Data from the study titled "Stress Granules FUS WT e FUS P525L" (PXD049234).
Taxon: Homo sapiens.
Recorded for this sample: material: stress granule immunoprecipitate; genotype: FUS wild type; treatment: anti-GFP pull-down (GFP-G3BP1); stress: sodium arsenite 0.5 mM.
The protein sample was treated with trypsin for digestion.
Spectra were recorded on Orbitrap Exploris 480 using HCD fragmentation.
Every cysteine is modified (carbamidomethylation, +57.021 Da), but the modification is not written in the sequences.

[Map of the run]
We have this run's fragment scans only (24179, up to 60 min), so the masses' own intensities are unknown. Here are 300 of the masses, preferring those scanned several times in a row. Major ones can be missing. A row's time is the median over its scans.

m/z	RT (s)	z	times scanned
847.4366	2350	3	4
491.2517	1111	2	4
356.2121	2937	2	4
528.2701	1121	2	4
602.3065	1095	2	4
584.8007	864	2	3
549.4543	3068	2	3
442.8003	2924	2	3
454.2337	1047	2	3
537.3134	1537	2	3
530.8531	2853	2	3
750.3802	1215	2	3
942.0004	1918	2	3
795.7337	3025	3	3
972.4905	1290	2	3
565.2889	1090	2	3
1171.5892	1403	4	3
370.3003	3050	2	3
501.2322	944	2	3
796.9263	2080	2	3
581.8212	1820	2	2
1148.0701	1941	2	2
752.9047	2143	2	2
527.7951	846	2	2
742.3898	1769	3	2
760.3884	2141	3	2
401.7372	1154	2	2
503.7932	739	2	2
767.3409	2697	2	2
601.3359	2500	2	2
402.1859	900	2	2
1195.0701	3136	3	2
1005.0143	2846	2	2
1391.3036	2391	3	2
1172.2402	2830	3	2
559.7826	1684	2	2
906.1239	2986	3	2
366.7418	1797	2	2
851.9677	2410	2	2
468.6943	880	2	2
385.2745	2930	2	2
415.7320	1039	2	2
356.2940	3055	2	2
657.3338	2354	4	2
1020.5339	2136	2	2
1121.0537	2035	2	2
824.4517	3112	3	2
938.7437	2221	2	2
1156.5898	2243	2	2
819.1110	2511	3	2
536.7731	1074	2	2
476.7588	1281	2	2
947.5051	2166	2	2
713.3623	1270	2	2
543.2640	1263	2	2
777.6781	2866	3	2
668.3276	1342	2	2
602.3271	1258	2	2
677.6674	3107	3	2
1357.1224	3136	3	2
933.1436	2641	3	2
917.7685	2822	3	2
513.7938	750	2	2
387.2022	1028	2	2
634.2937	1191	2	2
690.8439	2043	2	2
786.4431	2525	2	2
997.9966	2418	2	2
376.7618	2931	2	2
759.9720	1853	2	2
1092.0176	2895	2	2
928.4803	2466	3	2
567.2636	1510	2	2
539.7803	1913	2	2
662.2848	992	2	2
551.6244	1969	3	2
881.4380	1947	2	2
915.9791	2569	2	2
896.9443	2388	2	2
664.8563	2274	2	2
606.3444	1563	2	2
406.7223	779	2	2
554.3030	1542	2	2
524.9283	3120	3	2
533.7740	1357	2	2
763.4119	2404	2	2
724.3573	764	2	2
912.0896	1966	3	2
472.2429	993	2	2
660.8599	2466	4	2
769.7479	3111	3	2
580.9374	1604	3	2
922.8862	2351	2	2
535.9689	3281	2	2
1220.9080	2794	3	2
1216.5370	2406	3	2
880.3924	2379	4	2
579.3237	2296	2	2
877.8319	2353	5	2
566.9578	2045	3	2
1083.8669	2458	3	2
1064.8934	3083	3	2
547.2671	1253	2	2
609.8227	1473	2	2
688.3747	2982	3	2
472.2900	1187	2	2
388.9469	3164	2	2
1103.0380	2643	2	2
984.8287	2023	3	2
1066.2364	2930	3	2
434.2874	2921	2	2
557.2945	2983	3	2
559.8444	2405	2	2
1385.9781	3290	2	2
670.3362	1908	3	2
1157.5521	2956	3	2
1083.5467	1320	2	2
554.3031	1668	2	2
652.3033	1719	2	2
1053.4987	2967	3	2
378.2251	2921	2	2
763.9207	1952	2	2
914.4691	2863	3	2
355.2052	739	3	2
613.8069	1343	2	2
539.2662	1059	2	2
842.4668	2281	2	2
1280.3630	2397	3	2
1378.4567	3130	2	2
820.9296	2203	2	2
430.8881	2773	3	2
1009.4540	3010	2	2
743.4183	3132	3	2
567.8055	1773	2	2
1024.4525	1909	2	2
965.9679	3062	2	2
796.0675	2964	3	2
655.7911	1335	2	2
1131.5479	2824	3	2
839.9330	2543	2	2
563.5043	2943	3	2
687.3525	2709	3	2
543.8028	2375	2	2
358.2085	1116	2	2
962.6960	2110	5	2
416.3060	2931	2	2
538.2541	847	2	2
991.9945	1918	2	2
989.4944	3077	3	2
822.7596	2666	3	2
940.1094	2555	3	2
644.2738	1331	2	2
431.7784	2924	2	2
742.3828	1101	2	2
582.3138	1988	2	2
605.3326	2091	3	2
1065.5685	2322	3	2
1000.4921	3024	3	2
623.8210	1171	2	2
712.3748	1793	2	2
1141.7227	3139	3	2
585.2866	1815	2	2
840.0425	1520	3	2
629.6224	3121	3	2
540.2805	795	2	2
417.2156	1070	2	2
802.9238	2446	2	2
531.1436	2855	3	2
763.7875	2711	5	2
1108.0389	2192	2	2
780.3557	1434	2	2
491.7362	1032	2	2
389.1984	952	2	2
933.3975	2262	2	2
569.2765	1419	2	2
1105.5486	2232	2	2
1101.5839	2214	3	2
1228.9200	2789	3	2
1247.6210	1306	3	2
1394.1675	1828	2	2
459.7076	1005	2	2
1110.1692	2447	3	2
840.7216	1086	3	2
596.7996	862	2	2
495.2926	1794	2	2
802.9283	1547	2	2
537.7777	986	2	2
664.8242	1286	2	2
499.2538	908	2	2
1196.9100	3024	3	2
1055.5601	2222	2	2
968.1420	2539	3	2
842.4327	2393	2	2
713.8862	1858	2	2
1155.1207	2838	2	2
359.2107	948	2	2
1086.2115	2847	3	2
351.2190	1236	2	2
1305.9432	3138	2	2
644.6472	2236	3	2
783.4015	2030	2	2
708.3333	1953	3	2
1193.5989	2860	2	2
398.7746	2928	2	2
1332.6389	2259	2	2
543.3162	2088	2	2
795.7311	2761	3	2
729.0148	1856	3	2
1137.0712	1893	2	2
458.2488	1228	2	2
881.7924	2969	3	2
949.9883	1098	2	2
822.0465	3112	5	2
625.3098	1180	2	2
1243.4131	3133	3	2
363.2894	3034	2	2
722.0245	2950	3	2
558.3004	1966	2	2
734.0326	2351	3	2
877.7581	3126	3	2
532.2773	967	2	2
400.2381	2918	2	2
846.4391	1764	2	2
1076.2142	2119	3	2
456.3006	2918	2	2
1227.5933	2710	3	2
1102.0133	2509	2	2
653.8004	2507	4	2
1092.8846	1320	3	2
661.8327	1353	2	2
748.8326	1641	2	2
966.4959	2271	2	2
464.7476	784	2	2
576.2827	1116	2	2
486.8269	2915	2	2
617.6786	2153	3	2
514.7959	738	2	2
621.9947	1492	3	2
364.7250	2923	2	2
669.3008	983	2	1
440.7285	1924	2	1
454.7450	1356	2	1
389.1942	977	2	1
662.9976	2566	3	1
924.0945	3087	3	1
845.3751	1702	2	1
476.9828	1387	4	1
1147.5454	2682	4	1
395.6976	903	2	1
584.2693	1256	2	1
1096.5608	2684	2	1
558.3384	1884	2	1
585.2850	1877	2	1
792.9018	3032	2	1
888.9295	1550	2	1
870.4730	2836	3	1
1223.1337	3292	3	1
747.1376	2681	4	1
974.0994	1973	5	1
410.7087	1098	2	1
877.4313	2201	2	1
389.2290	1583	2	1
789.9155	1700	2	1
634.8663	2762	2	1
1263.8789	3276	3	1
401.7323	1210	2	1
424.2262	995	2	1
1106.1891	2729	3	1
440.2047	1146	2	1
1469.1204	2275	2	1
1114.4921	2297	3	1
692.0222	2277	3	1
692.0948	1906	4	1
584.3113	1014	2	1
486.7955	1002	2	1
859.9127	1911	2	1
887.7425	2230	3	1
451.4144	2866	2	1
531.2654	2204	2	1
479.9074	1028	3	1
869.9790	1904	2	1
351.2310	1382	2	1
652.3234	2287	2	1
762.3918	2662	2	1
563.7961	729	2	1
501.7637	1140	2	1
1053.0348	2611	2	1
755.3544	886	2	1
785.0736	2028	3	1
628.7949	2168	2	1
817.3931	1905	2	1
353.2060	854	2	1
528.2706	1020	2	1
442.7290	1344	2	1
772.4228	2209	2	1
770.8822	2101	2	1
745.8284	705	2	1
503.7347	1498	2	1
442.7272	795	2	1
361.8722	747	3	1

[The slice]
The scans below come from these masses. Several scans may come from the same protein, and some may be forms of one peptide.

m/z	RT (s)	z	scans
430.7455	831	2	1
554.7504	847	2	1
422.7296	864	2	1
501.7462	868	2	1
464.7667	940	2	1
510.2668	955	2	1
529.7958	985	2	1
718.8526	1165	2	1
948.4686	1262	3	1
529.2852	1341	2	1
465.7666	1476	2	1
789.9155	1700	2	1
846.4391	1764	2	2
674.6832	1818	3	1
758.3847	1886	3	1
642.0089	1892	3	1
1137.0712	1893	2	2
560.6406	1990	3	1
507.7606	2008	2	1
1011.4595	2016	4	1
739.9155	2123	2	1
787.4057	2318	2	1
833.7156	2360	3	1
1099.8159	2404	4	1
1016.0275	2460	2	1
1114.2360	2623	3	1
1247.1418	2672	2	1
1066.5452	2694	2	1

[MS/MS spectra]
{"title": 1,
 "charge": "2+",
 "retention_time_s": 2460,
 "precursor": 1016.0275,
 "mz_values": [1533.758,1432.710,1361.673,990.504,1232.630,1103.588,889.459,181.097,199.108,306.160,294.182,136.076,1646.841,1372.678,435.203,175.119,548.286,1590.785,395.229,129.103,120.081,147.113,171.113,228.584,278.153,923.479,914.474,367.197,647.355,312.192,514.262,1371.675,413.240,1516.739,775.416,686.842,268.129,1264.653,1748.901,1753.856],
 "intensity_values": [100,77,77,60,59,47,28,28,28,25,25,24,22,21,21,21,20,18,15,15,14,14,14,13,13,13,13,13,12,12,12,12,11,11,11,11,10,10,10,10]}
What each peak is:
y1 175.119
y2 306.160
y3 435.203
y4 548.286
y5 647.355
y6 775.416
y7 889.459
y8 990.504
y9 1103.588
y10 1232.630
y11 1361.673
y12 1432.710
y13 1533.758
y14 1646.841
y13-NH3 1516.739
b4-H2O 367.197
int PT-CO 171.113
int PT-H2O 181.097
int PT 199.108
int PTL-H2O 294.182
int PTL 312.192
int PTLT 413.240
Peptide candidates:
1. VSPTLTAEELTNQVLEMR [99%]
From: Arf-GAP with Rho-GAP domain, ANK repeat and PH domain-containing protein 3 (ARAP3, Q8WWN8)

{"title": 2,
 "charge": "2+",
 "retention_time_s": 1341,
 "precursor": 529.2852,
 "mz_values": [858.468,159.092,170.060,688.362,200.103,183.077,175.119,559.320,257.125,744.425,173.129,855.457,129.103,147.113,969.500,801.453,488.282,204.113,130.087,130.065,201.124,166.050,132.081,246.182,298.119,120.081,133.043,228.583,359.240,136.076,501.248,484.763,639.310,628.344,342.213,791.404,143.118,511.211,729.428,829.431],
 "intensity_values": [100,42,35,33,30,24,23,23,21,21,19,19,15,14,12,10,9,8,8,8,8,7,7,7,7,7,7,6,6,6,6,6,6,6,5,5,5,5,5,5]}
What each peak is:
y1 175.119
y3 359.240
y4 488.282
y5 559.320
y6 688.362
y7 801.453
y8 858.468
b2 200.103
b3 257.125
y3-NH3 342.213
y9-NH3 969.500
y9-H2O(2+) 484.763
b2-NH3 183.077
Peptide candidates:
1. AQGLEAELAR [99%]
From: Rootletin (CROCC, Q5TZA2)

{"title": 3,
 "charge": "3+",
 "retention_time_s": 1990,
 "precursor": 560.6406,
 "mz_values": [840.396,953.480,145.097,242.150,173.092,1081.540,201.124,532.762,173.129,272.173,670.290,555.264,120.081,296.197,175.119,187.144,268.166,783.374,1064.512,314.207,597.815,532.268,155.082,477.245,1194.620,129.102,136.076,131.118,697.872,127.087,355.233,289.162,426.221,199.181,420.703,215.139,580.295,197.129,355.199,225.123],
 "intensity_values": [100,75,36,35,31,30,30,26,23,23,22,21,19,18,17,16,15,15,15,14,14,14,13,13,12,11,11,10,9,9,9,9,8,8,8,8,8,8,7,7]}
What each peak is:
y1 175.119
y2 289.162
y3 426.221
y4 555.264
y5 670.290
y6 783.374
y7 840.396
y7(2+) 420.703
y8 953.480
y8(2+) 477.245
y9 1081.540
y10 1194.620
y10(2+) 597.815
y12(2+) 697.872
b2 173.092
y9-NH3 1064.512
y9-H2O(2+) 532.268
y9-NH3(2+) 532.762
b2-H2O 155.082
b3-H2O 268.166
b4-H2O 355.199
a2 145.097
int LS-CO 173.129
int TL-CO 187.144
int TL-H2O 197.129
int LS 201.124
int TL 215.139
int LQ 242.150
int LSL-H2O 296.197
int LSL 314.207
int LLQ 355.233
Peptide candidates:
1. ATLSLLQLGLDEHNR [99%]
From: Centrosomal protein of 164 kDa (CEP164, Q9UPV0)

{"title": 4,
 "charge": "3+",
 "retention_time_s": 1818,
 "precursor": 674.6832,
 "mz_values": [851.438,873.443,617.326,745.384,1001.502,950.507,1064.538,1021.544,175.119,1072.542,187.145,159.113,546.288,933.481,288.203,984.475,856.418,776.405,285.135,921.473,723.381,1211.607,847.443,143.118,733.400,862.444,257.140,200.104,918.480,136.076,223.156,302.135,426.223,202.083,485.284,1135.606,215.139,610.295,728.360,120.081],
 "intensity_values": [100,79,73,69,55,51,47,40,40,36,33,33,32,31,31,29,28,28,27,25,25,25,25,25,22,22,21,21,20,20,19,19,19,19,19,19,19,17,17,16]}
What each peak is:
y1 175.119
y2 288.203
y4 546.288
y5 617.326
y6 745.384
y7 873.443
y8 1001.502
y9 1072.542
b2 202.083
b6 610.295
b7 723.381
b8 851.438
b8(2+) 426.223
b9 950.507
b10 1021.544
y6-NH3 728.360
y7-NH3 856.418
y8-NH3 984.475
b9-NH3 933.481
int AQ 200.104
Peptide candidates:
1. SNLAHSLQVAQQQAEELR [99%]
From: Rootletin (CROCC, Q5TZA2)

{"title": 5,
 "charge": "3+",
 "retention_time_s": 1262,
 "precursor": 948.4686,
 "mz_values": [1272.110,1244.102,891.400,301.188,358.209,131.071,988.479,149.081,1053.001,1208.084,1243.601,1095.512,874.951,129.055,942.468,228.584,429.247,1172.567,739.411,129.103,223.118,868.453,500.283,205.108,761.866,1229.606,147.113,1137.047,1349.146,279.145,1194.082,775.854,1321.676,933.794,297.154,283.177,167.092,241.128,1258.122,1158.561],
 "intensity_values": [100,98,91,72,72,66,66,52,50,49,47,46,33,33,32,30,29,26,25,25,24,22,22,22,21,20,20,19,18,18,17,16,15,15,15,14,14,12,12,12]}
What each peak is:
y1 147.113
y3 301.188
y4 358.209
y5 429.247
y6 500.283
y9 739.411
y10 868.453
y14 1321.676
y18(2+) 874.951
b11 1095.512
b15(2+) 761.866
b19(2+) 988.479
b20(2+) 1053.001
b22(2+) 1137.047
b23(2+) 1172.567
b24(2+) 1208.084
b25(2+) 1243.601
b26(2+) 1272.110
b28(2+) 1349.146
y1-H2O 129.103
y3-H2O 283.177
precursor-H2O(3+) 942.468
int AAGP 297.154
b25(2+) M+1 1244.102
Peptide candidates:
1. ATPARPGEAEDAAERPLQDEPAAAAGPGK [90%]
From: Zinc finger CCHC domain-containing protein 3 (ZCCHC3, Q9NUD5)

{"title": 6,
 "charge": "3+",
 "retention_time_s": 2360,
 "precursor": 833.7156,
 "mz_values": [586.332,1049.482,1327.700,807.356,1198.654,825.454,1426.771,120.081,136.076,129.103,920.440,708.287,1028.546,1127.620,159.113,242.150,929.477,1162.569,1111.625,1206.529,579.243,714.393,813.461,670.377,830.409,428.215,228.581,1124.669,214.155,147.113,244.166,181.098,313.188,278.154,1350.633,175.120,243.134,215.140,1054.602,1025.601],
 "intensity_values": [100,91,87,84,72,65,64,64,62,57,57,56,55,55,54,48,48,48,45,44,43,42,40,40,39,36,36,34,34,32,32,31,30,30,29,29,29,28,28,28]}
What each peak is:
y1 147.113
y2 278.154
y5 579.243
y6 708.287
y7 807.356
y8 920.440
y9 1049.482
y10 1162.569
y12 1350.633
b11 1206.529
y1-H2O 129.103
a2 159.113
int PTQT 428.215
immonium Y 136.076
Peptide candidates:
1. SVDPTQTEYQGMIEIVEEGDMK [90%]
From: Cold shock domain-containing protein E1 (CSDE1, O75534)

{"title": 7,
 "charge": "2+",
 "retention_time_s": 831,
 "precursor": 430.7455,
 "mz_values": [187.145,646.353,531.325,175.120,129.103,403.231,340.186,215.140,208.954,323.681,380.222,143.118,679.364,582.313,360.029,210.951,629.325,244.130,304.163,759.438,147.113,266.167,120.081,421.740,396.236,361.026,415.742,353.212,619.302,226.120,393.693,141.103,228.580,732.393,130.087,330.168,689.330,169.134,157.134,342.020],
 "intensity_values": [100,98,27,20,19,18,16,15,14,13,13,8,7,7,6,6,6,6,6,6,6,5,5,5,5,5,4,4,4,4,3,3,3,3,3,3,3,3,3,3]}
What each peak is:
y1 175.120
y2 304.163
y3 403.231
y4 531.325
y4(2+) 266.167
y5 646.353
y5(2+) 323.681
y6 759.438
y6(2+) 380.222
b2 215.140
b3 330.168
y5-NH3 629.325
a2 187.145
precursor-H2O(2+) 421.740
int DK 244.130
Peptide candidates:
1. TLDKVER [99%]
From: Rootletin (CROCC, Q5TZA2)

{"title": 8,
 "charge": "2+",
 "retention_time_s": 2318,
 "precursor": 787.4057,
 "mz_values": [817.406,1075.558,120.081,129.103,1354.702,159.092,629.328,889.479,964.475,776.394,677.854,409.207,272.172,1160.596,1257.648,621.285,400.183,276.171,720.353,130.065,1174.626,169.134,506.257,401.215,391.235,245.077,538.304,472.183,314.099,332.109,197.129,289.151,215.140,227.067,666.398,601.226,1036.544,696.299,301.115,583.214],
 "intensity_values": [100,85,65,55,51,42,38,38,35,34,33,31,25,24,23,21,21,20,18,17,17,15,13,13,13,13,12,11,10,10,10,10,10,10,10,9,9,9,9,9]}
What each peak is:
y2 272.172
y3 401.215
y5 629.328
y6 776.394
y7 889.479
y8 1075.558
y9 1174.626
b4 400.183
a2 129.103
int DE-H2O 227.067
int DE 245.077
int GDQ 301.115
immonium F 120.081
immonium W 159.092
Peptide candidates:
1. VGDQVWLFIDEPR [99%]
From: Alanine--tRNA ligase, cytoplasmic (AARS1, P49588)

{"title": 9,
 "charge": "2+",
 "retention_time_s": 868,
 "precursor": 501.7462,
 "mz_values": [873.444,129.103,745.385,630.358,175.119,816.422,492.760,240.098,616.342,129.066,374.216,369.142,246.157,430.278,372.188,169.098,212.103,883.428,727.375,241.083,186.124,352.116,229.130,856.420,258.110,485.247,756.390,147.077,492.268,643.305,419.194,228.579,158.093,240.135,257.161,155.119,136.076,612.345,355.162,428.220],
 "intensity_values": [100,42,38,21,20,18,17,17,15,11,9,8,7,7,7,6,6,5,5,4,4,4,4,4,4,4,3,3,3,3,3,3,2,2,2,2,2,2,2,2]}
What each peak is:
y1 175.119
y2 246.157
y3 374.216
y5 616.342
y6 745.385
y7 873.444
b2 258.110
y1-NH3 158.093
y2-NH3 229.130
y4-H2O 485.247
y6-H2O 727.375
y7-NH3 856.420
y7-H2O(2+) 428.220
b2-H2O 240.098
b2-NH3 241.083
b3-H2O 369.142
Peptide candidates:
1. EQELEQAR [99%]
From: Rootletin (CROCC, Q5TZA2)

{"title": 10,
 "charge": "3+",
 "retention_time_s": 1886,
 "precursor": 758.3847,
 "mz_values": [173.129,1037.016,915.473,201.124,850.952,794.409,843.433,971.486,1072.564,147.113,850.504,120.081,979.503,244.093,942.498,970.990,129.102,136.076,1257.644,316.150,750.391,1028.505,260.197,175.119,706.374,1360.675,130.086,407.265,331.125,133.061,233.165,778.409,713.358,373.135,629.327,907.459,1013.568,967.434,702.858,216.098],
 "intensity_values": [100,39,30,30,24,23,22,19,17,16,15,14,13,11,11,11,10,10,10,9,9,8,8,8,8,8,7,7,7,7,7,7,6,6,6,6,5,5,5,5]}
What each peak is:
y1 147.113
y2 260.197
y3 407.265
y6 778.409
y7 907.459
y11 1360.675
y13(2+) 794.409
y14(2+) 850.952
y15(2+) 915.473
y16(2+) 979.503
y17(2+) 1037.016
b2 201.124
b3 316.150
y1-H2O 129.102
y1-NH3 130.086
y16-NH3(2+) 970.990
y17-NH3(2+) 1028.505
a2 173.129
int DQ-CO 216.098
int DQ 244.093
int DQE 373.135
immonium F 120.081
y16-NH3(2+) M+1 971.486
Peptide candidates:
1. SLDQEIARPLENENQEFLK [99%]
From: Nestin (NES, P48681)

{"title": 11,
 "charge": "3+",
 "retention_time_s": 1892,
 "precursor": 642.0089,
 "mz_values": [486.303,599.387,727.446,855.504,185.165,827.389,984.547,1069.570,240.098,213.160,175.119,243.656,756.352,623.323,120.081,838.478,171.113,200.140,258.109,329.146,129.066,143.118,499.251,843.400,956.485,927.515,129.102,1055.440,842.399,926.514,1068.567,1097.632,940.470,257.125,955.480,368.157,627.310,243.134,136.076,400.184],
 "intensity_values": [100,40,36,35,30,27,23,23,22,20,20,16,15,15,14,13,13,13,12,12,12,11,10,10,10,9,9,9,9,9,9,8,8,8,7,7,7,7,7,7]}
What each peak is:
y1 175.119
y4 486.303
y4(2+) 243.656
y5 599.387
y6 727.446
y7 855.504
y8 984.547
y9 1097.632
b2 171.113
b5 499.251
b6 627.310
b7 756.352
b8 827.389
b9 940.470
y7-NH3 838.478
a2 143.118
int EQ-H2O 240.098
int LE 243.134
int QQ 257.125
int EQ 258.109
int AEQ 329.146
int AEQA 400.184
Peptide candidates:
1. VAEQAQEALEQQLPTLR [99%]
From: Rootletin (CROCC, Q5TZA2)

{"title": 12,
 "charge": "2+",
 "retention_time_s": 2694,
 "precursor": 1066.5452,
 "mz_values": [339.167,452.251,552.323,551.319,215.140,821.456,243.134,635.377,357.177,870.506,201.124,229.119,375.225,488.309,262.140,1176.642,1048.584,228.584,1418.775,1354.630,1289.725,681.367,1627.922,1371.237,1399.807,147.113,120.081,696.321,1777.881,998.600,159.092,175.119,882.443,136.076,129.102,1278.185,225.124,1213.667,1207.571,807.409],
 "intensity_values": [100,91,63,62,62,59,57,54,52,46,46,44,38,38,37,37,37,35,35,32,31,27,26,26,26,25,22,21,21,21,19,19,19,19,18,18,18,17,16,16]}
What each peak is:
y1 147.113
y2 262.140
y3 375.225
y4 488.309
y5 635.377
y6 821.456
y8 1048.584
y9 1176.642
y10 1289.725
y11 1418.775
b2 243.134
y1-H2O 129.102
b2-H2O 225.124
b6-H2O 696.321
a2 215.140
int LD-CO 201.124
int LD 229.119
immonium F 120.081
immonium W 159.092
Peptide candidates:
1. ELLDNEELQNLWFLLDK [99%]
From: Serine/threonine-protein phosphatase 2A regulatory subunit B'' subunit gamma (PPP2R3C, Q969Q6)

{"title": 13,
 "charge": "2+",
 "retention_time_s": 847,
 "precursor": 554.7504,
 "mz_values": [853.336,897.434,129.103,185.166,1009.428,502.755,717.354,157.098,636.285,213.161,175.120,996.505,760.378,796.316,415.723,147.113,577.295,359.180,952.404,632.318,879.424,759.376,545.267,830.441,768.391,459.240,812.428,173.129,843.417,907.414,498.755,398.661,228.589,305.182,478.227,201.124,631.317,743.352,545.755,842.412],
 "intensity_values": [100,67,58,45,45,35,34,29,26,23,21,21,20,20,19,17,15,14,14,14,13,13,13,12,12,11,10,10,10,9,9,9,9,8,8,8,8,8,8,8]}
What each peak is:
y1 147.113
y3 305.182
y6 636.285
y7 796.316
y7(2+) 398.661
y8 853.336
y9 952.404
y10 1009.428
b2 157.098
a2 129.103
Peptide candidates:
1. VGVGCSEDASK [99%]
From: Exonuclease 3'-5' domain-containing protein 2 (EXD2, Q9NVH0)

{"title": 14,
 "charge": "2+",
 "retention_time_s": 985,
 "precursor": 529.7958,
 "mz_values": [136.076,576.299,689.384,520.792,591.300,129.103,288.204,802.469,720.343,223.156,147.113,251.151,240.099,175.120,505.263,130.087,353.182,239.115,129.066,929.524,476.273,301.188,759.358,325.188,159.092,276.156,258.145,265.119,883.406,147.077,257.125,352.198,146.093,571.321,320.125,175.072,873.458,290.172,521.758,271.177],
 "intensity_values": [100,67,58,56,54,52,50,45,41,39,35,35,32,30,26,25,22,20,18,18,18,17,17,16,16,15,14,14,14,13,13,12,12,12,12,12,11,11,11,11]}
What each peak is:
y1 147.113
y2 276.156
y4 505.263
y5 576.299
y6 689.384
y7 802.469
b2 257.125
y1-H2O 129.103
y1-NH3 130.087
y2-H2O 258.145
b2-H2O 239.115
b2-NH3 240.099
b3-H2O 352.198
b3-NH3 353.182
precursor-H2O(2+) 520.792
Peptide candidates:
1. QQIIATQEK [99%]
From: Rootletin (CROCC, Q5TZA2)

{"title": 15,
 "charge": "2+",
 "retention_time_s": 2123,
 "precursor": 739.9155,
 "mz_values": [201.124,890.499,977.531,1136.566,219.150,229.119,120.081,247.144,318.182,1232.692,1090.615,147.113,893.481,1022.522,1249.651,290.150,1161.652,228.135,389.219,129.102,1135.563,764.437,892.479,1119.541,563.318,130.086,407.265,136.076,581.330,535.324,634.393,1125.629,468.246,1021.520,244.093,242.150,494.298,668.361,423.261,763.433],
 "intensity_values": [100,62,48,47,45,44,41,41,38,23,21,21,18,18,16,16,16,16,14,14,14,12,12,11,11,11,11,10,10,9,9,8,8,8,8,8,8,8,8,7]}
What each peak is:
y1 147.113
y3 423.261
y4 494.298
y8 890.499
y9 977.531
y10 1090.615
y11 1161.652
y11(2+) 581.330
y12 1232.692
b2 247.144
b3 318.182
b4 389.219
y1-H2O 129.102
y1-NH3 130.086
a2 219.150
int LS 201.124
int FAA 290.150
int PGELA 468.246
immonium F 120.081
immonium Y 136.076
Peptide candidates:
1. VFAALSPGELALYK [99%]
From: Arf-GAP with Rho-GAP domain, ANK repeat and PH domain-containing protein 3 (ARAP3, Q8WWN8)

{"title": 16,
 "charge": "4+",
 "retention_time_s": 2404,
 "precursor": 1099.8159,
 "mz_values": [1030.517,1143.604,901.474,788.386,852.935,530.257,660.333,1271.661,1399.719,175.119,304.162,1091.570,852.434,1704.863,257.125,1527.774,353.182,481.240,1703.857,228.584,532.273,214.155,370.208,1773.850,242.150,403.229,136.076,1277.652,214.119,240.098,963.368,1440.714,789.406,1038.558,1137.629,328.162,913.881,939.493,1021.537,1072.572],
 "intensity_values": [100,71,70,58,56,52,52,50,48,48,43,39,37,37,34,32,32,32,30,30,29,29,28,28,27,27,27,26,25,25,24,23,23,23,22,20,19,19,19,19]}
What each peak is:
y1 175.119
y2 304.162
y3 403.229
y4 532.273
y5 660.333
y6 788.386
y7 901.474
y8 1030.517
y9 1143.604
y10 1271.661
y11 1399.719
y12 1527.774
b2 242.150
b3 370.208
b8 939.493
b9 1038.558
b10 1137.629
b3-NH3 353.182
b4-NH3 481.240
b9-NH3 1021.537
a2 214.155
int QQ 257.125
int AQQ 328.162
Peptide candidates:
1. QIQQLEAQVVVLEQSHSPAQLEVDAQQQQLELQQEVER [90%]
From: Rootletin (CROCC, Q5TZA2)

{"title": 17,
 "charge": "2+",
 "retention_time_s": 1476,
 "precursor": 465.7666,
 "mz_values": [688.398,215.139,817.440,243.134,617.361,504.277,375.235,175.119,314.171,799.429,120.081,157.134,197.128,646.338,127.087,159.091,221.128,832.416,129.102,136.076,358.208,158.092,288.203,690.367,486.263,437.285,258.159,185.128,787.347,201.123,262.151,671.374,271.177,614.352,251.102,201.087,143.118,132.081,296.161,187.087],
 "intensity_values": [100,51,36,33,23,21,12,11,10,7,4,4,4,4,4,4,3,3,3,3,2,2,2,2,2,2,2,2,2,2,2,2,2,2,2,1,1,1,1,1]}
What each peak is:
y1 175.119
y2 288.203
y3 375.235
y4 504.277
y5 617.361
y6 688.398
y7 817.440
b2 243.134
b3 314.171
y1-NH3 158.092
y2-NH3 271.177
y3-NH3 358.208
y4-H2O 486.263
y6-NH3 671.374
y7-H2O 799.429
b3-H2O 296.161
a2 215.139
int AL-CO 157.134
int AL 185.128
int EA 201.087
int SL 201.123
Peptide candidates:
1. LEALESLR [99%]
From: Rootletin (CROCC, Q5TZA2)

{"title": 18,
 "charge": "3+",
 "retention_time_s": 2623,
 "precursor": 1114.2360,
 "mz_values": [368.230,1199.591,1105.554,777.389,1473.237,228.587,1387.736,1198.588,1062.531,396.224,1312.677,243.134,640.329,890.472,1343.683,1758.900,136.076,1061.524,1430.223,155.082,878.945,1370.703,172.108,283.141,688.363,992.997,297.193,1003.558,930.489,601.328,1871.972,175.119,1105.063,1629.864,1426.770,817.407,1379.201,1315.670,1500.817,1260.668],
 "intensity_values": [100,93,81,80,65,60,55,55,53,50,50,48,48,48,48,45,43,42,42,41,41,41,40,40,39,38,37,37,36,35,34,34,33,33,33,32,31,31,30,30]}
What each peak is:
y5 640.329
y6 777.389
y7 890.472
y8 1003.558
y11 1387.736
y12 1500.817
y13 1629.864
y14 1758.900
y15 1871.972
y23(2+) 1343.683
y24(2+) 1379.201
y26(2+) 1473.237
b4 283.141
b5 396.224
y11-NH3 1370.703
a5 368.230
immonium Y 136.076
Peptide candidates:
1. AGPGLSTAGSLDLEAELEEIQQQLLHYQTTK [90%]
From: Protein SFI1 homolog (SFI1, A8K8P3)

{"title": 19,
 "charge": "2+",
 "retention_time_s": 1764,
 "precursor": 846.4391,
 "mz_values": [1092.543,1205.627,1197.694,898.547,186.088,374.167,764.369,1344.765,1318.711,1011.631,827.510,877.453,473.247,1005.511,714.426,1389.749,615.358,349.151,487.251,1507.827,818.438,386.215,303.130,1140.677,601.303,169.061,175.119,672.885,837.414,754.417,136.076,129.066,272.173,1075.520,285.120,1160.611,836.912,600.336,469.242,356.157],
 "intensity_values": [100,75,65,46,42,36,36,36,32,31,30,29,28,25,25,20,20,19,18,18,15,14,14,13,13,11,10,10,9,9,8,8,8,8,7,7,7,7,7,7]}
What each peak is:
y1 175.119
y3 386.215
y4 473.247
y5 601.303
y6 764.369
y7 877.453
y8 1005.511
y9 1092.543
y10 1205.627
y11 1318.711
y12 1389.749
b3 303.130
b4 374.167
b5 487.251
b6 600.336
y9-NH3 1075.520
b3-H2O 285.120
b4-H2O 356.157
b5-H2O 469.242
immonium Y 136.076
Peptide candidates:
1. SSQALLSQLYQSPNR [99%]
From: ELAV-like protein 4 (ELAVL4, P26378)

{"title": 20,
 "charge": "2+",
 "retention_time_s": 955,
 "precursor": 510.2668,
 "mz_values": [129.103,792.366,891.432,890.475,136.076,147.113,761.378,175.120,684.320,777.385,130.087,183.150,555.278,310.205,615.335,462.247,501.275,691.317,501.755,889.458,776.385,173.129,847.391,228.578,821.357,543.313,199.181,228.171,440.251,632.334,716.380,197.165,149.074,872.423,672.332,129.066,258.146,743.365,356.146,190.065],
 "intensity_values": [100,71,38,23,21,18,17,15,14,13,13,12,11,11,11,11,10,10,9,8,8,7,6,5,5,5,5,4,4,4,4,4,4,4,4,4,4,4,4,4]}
What each peak is:
y1 175.120
y3 462.247
y5 691.317
y6 792.366
y7 891.432
b2 228.171
precursor-NH3(2+) 501.755
Peptide candidates:
1. KVTNDWTR [99%]
From: Rootletin (CROCC, Q5TZA2)

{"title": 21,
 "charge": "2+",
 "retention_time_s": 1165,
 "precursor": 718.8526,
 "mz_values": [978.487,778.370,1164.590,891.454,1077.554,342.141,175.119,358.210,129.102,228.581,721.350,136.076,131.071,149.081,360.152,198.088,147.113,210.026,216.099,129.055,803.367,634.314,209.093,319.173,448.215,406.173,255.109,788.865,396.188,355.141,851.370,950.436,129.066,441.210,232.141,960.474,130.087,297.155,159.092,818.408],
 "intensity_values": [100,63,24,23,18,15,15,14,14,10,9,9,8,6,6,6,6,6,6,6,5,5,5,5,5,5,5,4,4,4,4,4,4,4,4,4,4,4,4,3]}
What each peak is:
y1 175.119
y2 232.141
y3 319.173
y4 448.215
y6 634.314
y7 721.350
y8 778.370
y9 891.454
y10 978.487
y11 1077.554
y12 1164.590
b4 360.152
y10-H2O 960.474
b3-H2O 255.109
b4-H2O 342.141
b5-H2O 441.210
int SQ-H2O 198.088
int SQ 216.099
Peptide candidates:
1. GSQSVSLGSSVESGR [99%]
From: Centrosomal protein of 164 kDa (CEP164, Q9UPV0)

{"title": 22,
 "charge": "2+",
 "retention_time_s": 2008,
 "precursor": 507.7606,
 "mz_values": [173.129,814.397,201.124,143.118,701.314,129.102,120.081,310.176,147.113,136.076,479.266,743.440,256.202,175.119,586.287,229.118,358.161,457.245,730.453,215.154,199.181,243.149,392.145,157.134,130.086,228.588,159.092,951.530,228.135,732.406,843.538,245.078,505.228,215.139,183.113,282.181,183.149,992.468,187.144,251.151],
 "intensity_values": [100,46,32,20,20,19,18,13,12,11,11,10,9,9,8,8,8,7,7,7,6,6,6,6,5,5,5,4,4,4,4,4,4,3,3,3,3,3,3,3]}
What each peak is:
y1 147.113
y2 310.176
y3 457.245
y4 586.287
y5 701.314
y6 814.397
b2 201.124
y1-H2O 129.102
y1-NH3 130.086
b2-H2O 183.113
a2 173.129
int LD 229.118
int DE 245.078
int LDE 358.161
int DEF 392.145
int LDEF 505.228
immonium F 120.081
immonium Y 136.076
Peptide candidates:
1. SLLDEFYK [99%]
From: Caprin-1 (CAPRIN1, Q14444)

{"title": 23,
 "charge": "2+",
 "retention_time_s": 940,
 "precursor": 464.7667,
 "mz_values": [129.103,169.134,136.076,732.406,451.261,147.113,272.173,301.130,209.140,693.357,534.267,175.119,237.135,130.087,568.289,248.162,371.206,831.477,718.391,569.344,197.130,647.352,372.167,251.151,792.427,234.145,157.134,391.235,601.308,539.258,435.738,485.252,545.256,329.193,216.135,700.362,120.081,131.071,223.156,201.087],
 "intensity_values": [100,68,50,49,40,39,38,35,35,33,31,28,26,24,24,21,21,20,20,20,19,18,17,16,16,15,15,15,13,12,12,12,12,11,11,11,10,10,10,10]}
What each peak is:
y1 147.113
y2 248.162
y5 569.344
y6 732.406
y7 831.477
b2 197.130
b5 568.289
y1-H2O 129.103
y1-NH3 130.087
a2 169.134
int YHA 372.167
int YHAI 485.252
immonium Y 136.076
Peptide candidates:
1. PVYHAITK [90%]

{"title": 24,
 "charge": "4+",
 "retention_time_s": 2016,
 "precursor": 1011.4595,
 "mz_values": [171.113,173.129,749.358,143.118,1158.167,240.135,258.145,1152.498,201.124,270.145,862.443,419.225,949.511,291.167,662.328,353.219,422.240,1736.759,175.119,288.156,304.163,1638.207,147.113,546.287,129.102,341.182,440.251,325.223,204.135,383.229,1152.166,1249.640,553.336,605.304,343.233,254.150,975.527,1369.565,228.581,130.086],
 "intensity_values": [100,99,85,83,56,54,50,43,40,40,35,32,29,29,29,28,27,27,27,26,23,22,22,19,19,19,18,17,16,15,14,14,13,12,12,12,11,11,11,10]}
What each peak is: none made
Peptide candidates: none found

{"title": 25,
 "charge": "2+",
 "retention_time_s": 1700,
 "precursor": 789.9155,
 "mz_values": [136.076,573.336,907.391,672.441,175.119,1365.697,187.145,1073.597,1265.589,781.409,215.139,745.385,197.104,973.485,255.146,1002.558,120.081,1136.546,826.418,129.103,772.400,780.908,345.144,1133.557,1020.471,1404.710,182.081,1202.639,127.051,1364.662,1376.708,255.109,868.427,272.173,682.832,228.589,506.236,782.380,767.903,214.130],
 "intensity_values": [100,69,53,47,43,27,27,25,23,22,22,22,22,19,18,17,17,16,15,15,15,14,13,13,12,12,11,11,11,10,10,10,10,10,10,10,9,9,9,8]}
What each peak is:
y1 175.119
y6 672.441
y9 1002.558
y10 1073.597
y11 1202.639
y12 1365.697
b2 214.130
b4 506.236
b8 907.391
b9 1020.471
b10 1133.557
b13 1404.710
b2-NH3 197.104
precursor-H2O(2+) 780.908
precursor-NH3(2+) 781.409
int TL-CO 187.145
int TL 215.139
immonium Y 136.076
Peptide candidates:
1. GRYEASQDLLGTLR [99%]
From: Rootletin (CROCC, Q5TZA2) (or a close relative)

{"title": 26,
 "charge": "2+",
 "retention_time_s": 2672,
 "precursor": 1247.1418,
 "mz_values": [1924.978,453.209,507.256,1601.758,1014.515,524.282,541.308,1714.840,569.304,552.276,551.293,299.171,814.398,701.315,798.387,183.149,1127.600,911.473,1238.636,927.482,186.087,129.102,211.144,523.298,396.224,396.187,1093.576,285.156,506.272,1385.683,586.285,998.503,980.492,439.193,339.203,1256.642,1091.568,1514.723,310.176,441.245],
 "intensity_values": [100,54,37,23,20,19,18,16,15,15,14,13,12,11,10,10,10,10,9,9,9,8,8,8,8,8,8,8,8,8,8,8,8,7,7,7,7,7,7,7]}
Against scan 22, the neutral mass is about 1478.76 Da heavier. The peaks in common include that scan's y2, y4, y5 and y6.
What each peak is:
y2 310.176
y4 586.285
y5 701.315
y6 814.398
y7 927.482
y8 1014.515
y9 1127.600
y10 1256.642
y11 1385.683
y12 1514.723
y13 1601.758
y14 1714.840
y16 1924.978
b2 186.087
b3 299.171
b6 569.304
y1-H2O 129.102
b4-NH3 396.187
b5-NH3 453.209
b6-H2O 551.293
b6-NH3 552.276
b11-NH3 1091.568
a6 541.308
precursor-NH3(2+) 1238.636
int PI-CO 183.149
int PI 211.144
int GLN 285.156
Peptide candidates:
1. QGLNGVPILSEEELSLLDEFYK [99%]
From: Caprin-1 (CAPRIN1, Q14444)

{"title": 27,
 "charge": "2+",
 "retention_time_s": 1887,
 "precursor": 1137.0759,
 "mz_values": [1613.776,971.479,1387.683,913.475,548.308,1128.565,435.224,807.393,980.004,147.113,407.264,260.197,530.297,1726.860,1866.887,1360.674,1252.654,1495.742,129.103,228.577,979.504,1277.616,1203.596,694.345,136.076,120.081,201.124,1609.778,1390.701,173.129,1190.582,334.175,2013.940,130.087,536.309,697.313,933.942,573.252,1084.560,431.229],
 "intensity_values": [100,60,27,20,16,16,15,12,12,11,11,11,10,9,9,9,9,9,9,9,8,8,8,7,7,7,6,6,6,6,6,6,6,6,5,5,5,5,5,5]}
The same neutral mass as scan 10, at another charge and at about the same time. The peaks in common include scan 10's b2, y1, y2, y3, y11 and y16(2+).
What each peak is:
y1 147.113
y2 260.197
y3 407.264
y4 536.309
y11 1360.674
y16(2+) 979.504
b2 201.124
b5 573.252
b8 913.475
b11 1252.654
b13 1495.742
b14 1609.778
b16 1866.887
b16(2+) 933.942
b17 2013.940
y1-H2O 129.103
y1-NH3 130.087
y18-H2O(2+) 1084.560
a2 173.129
precursor-NH3(2+) 1128.565
int PLENEN 697.313
immonium F 120.081
y16(2+) M+1 980.004
Peptide candidates:
1. SLDQEIARPLENENQEFLK [99%]
From: Nestin (NES, P48681)

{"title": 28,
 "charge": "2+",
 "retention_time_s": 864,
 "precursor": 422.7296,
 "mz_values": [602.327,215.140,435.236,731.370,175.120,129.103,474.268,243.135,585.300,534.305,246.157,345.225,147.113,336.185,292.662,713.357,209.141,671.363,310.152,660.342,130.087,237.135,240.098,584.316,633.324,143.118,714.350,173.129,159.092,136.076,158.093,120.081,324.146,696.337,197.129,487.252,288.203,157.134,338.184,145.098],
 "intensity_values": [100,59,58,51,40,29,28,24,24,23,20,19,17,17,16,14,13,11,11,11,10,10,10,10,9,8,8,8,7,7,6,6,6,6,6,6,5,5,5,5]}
What each peak is:
y1 175.120
y2 246.157
y3 345.225
y4 474.268
y5 602.327
y6 731.370
b2 243.135
y1-NH3 158.093
y5-H2O 584.316
y5-NH3 585.300
y5-H2O(2+) 292.662
y6-H2O 713.357
y6-NH3 714.350
a2 215.140
Peptide candidates:
1. LEQEVAR [99%]
From: Rootletin (CROCC, Q5TZA2) (or a close relative)

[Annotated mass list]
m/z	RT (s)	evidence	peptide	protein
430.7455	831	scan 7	TLDKVER	CROCC
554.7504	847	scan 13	VGVGCSEDASK	EXD2
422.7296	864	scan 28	LEQEVAR	CROCC (or a close relative)
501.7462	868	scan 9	EQELEQAR	CROCC
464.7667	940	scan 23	PVYHAITK	-
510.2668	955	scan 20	KVTNDWTR	CROCC
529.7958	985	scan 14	QQIIATQEK	CROCC
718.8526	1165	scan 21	GSQSVSLGSSVESGR	CEP164
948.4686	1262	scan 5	ATPARPGEAEDAAERPLQDEPAAAAGPGK	ZCCHC3
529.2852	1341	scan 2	AQGLEAELAR	CROCC
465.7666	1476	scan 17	LEALESLR	CROCC
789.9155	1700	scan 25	GRYEASQDLLGTLR	CROCC (or a close relative)
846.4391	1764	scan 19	SSQALLSQLYQSPNR	ELAVL4
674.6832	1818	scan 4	SNLAHSLQVAQQQAEELR	CROCC
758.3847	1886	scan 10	SLDQEIARPLENENQEFLK	NES
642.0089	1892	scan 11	VAEQAQEALEQQLPTLR	CROCC
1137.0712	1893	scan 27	SLDQEIARPLENENQEFLK	NES
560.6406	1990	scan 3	ATLSLLQLGLDEHNR	CEP164
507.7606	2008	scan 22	SLLDEFYK	CAPRIN1
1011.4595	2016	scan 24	unlabelled	-
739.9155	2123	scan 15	VFAALSPGELALYK	ARAP3
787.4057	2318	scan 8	VGDQVWLFIDEPR	AARS1
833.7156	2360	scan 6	SVDPTQTEYQGMIEIVEEGDMK	CSDE1
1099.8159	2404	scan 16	QIQQLEAQVVVLEQSHSPAQLEVDAQQQQLELQQEVER	CROCC
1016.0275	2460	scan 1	VSPTLTAEELTNQVLEMR	ARAP3
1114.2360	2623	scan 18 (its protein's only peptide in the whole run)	AGPGLSTAGSLDLEAELEEIQQQLLHYQTTK	SFI1 (rests on one peptide)
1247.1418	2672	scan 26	QGLNGVPILSEEELSLLDEFYK	CAPRIN1
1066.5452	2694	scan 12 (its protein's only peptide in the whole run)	ELLDNEELQNLWFLLDK	PPP2R3C (rests on one peptide)

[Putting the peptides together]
- Scans 1 and 15: 2 peptides of Arf-GAP with Rho-GAP domain, ANK repeat and PH domain-containing protein 3 (ARAP3, Q8WWN8). These scans cover residues 410-423 and 1138-1155 of its 1544 residues.
- Scans 2, 4, 7, 9, 11, 14, 16, 17, 20, 25 and 28: 11 peptides of Rootletin (CROCC, Q5TZA2). These scans cover residues 259-266, 427-434, 540-553, 606-623, 795-801, 810-826, 847-854, 953-961, 1412-1421, 1881-1887 and 1923-1960 of its 2017 residues. 2 of the peptides could also come from a close relative.
- Scans 3 and 21: 2 peptides of Centrosomal protein of 164 kDa (CEP164, Q9UPV0). These scans cover residues 163-177 and 1440-1454 of its 1460 residues.
- Scans 22 and 26: 2 peptides of Caprin-1 (CAPRIN1, Q14444). These scans cover residues 170-191 of its 709 residues.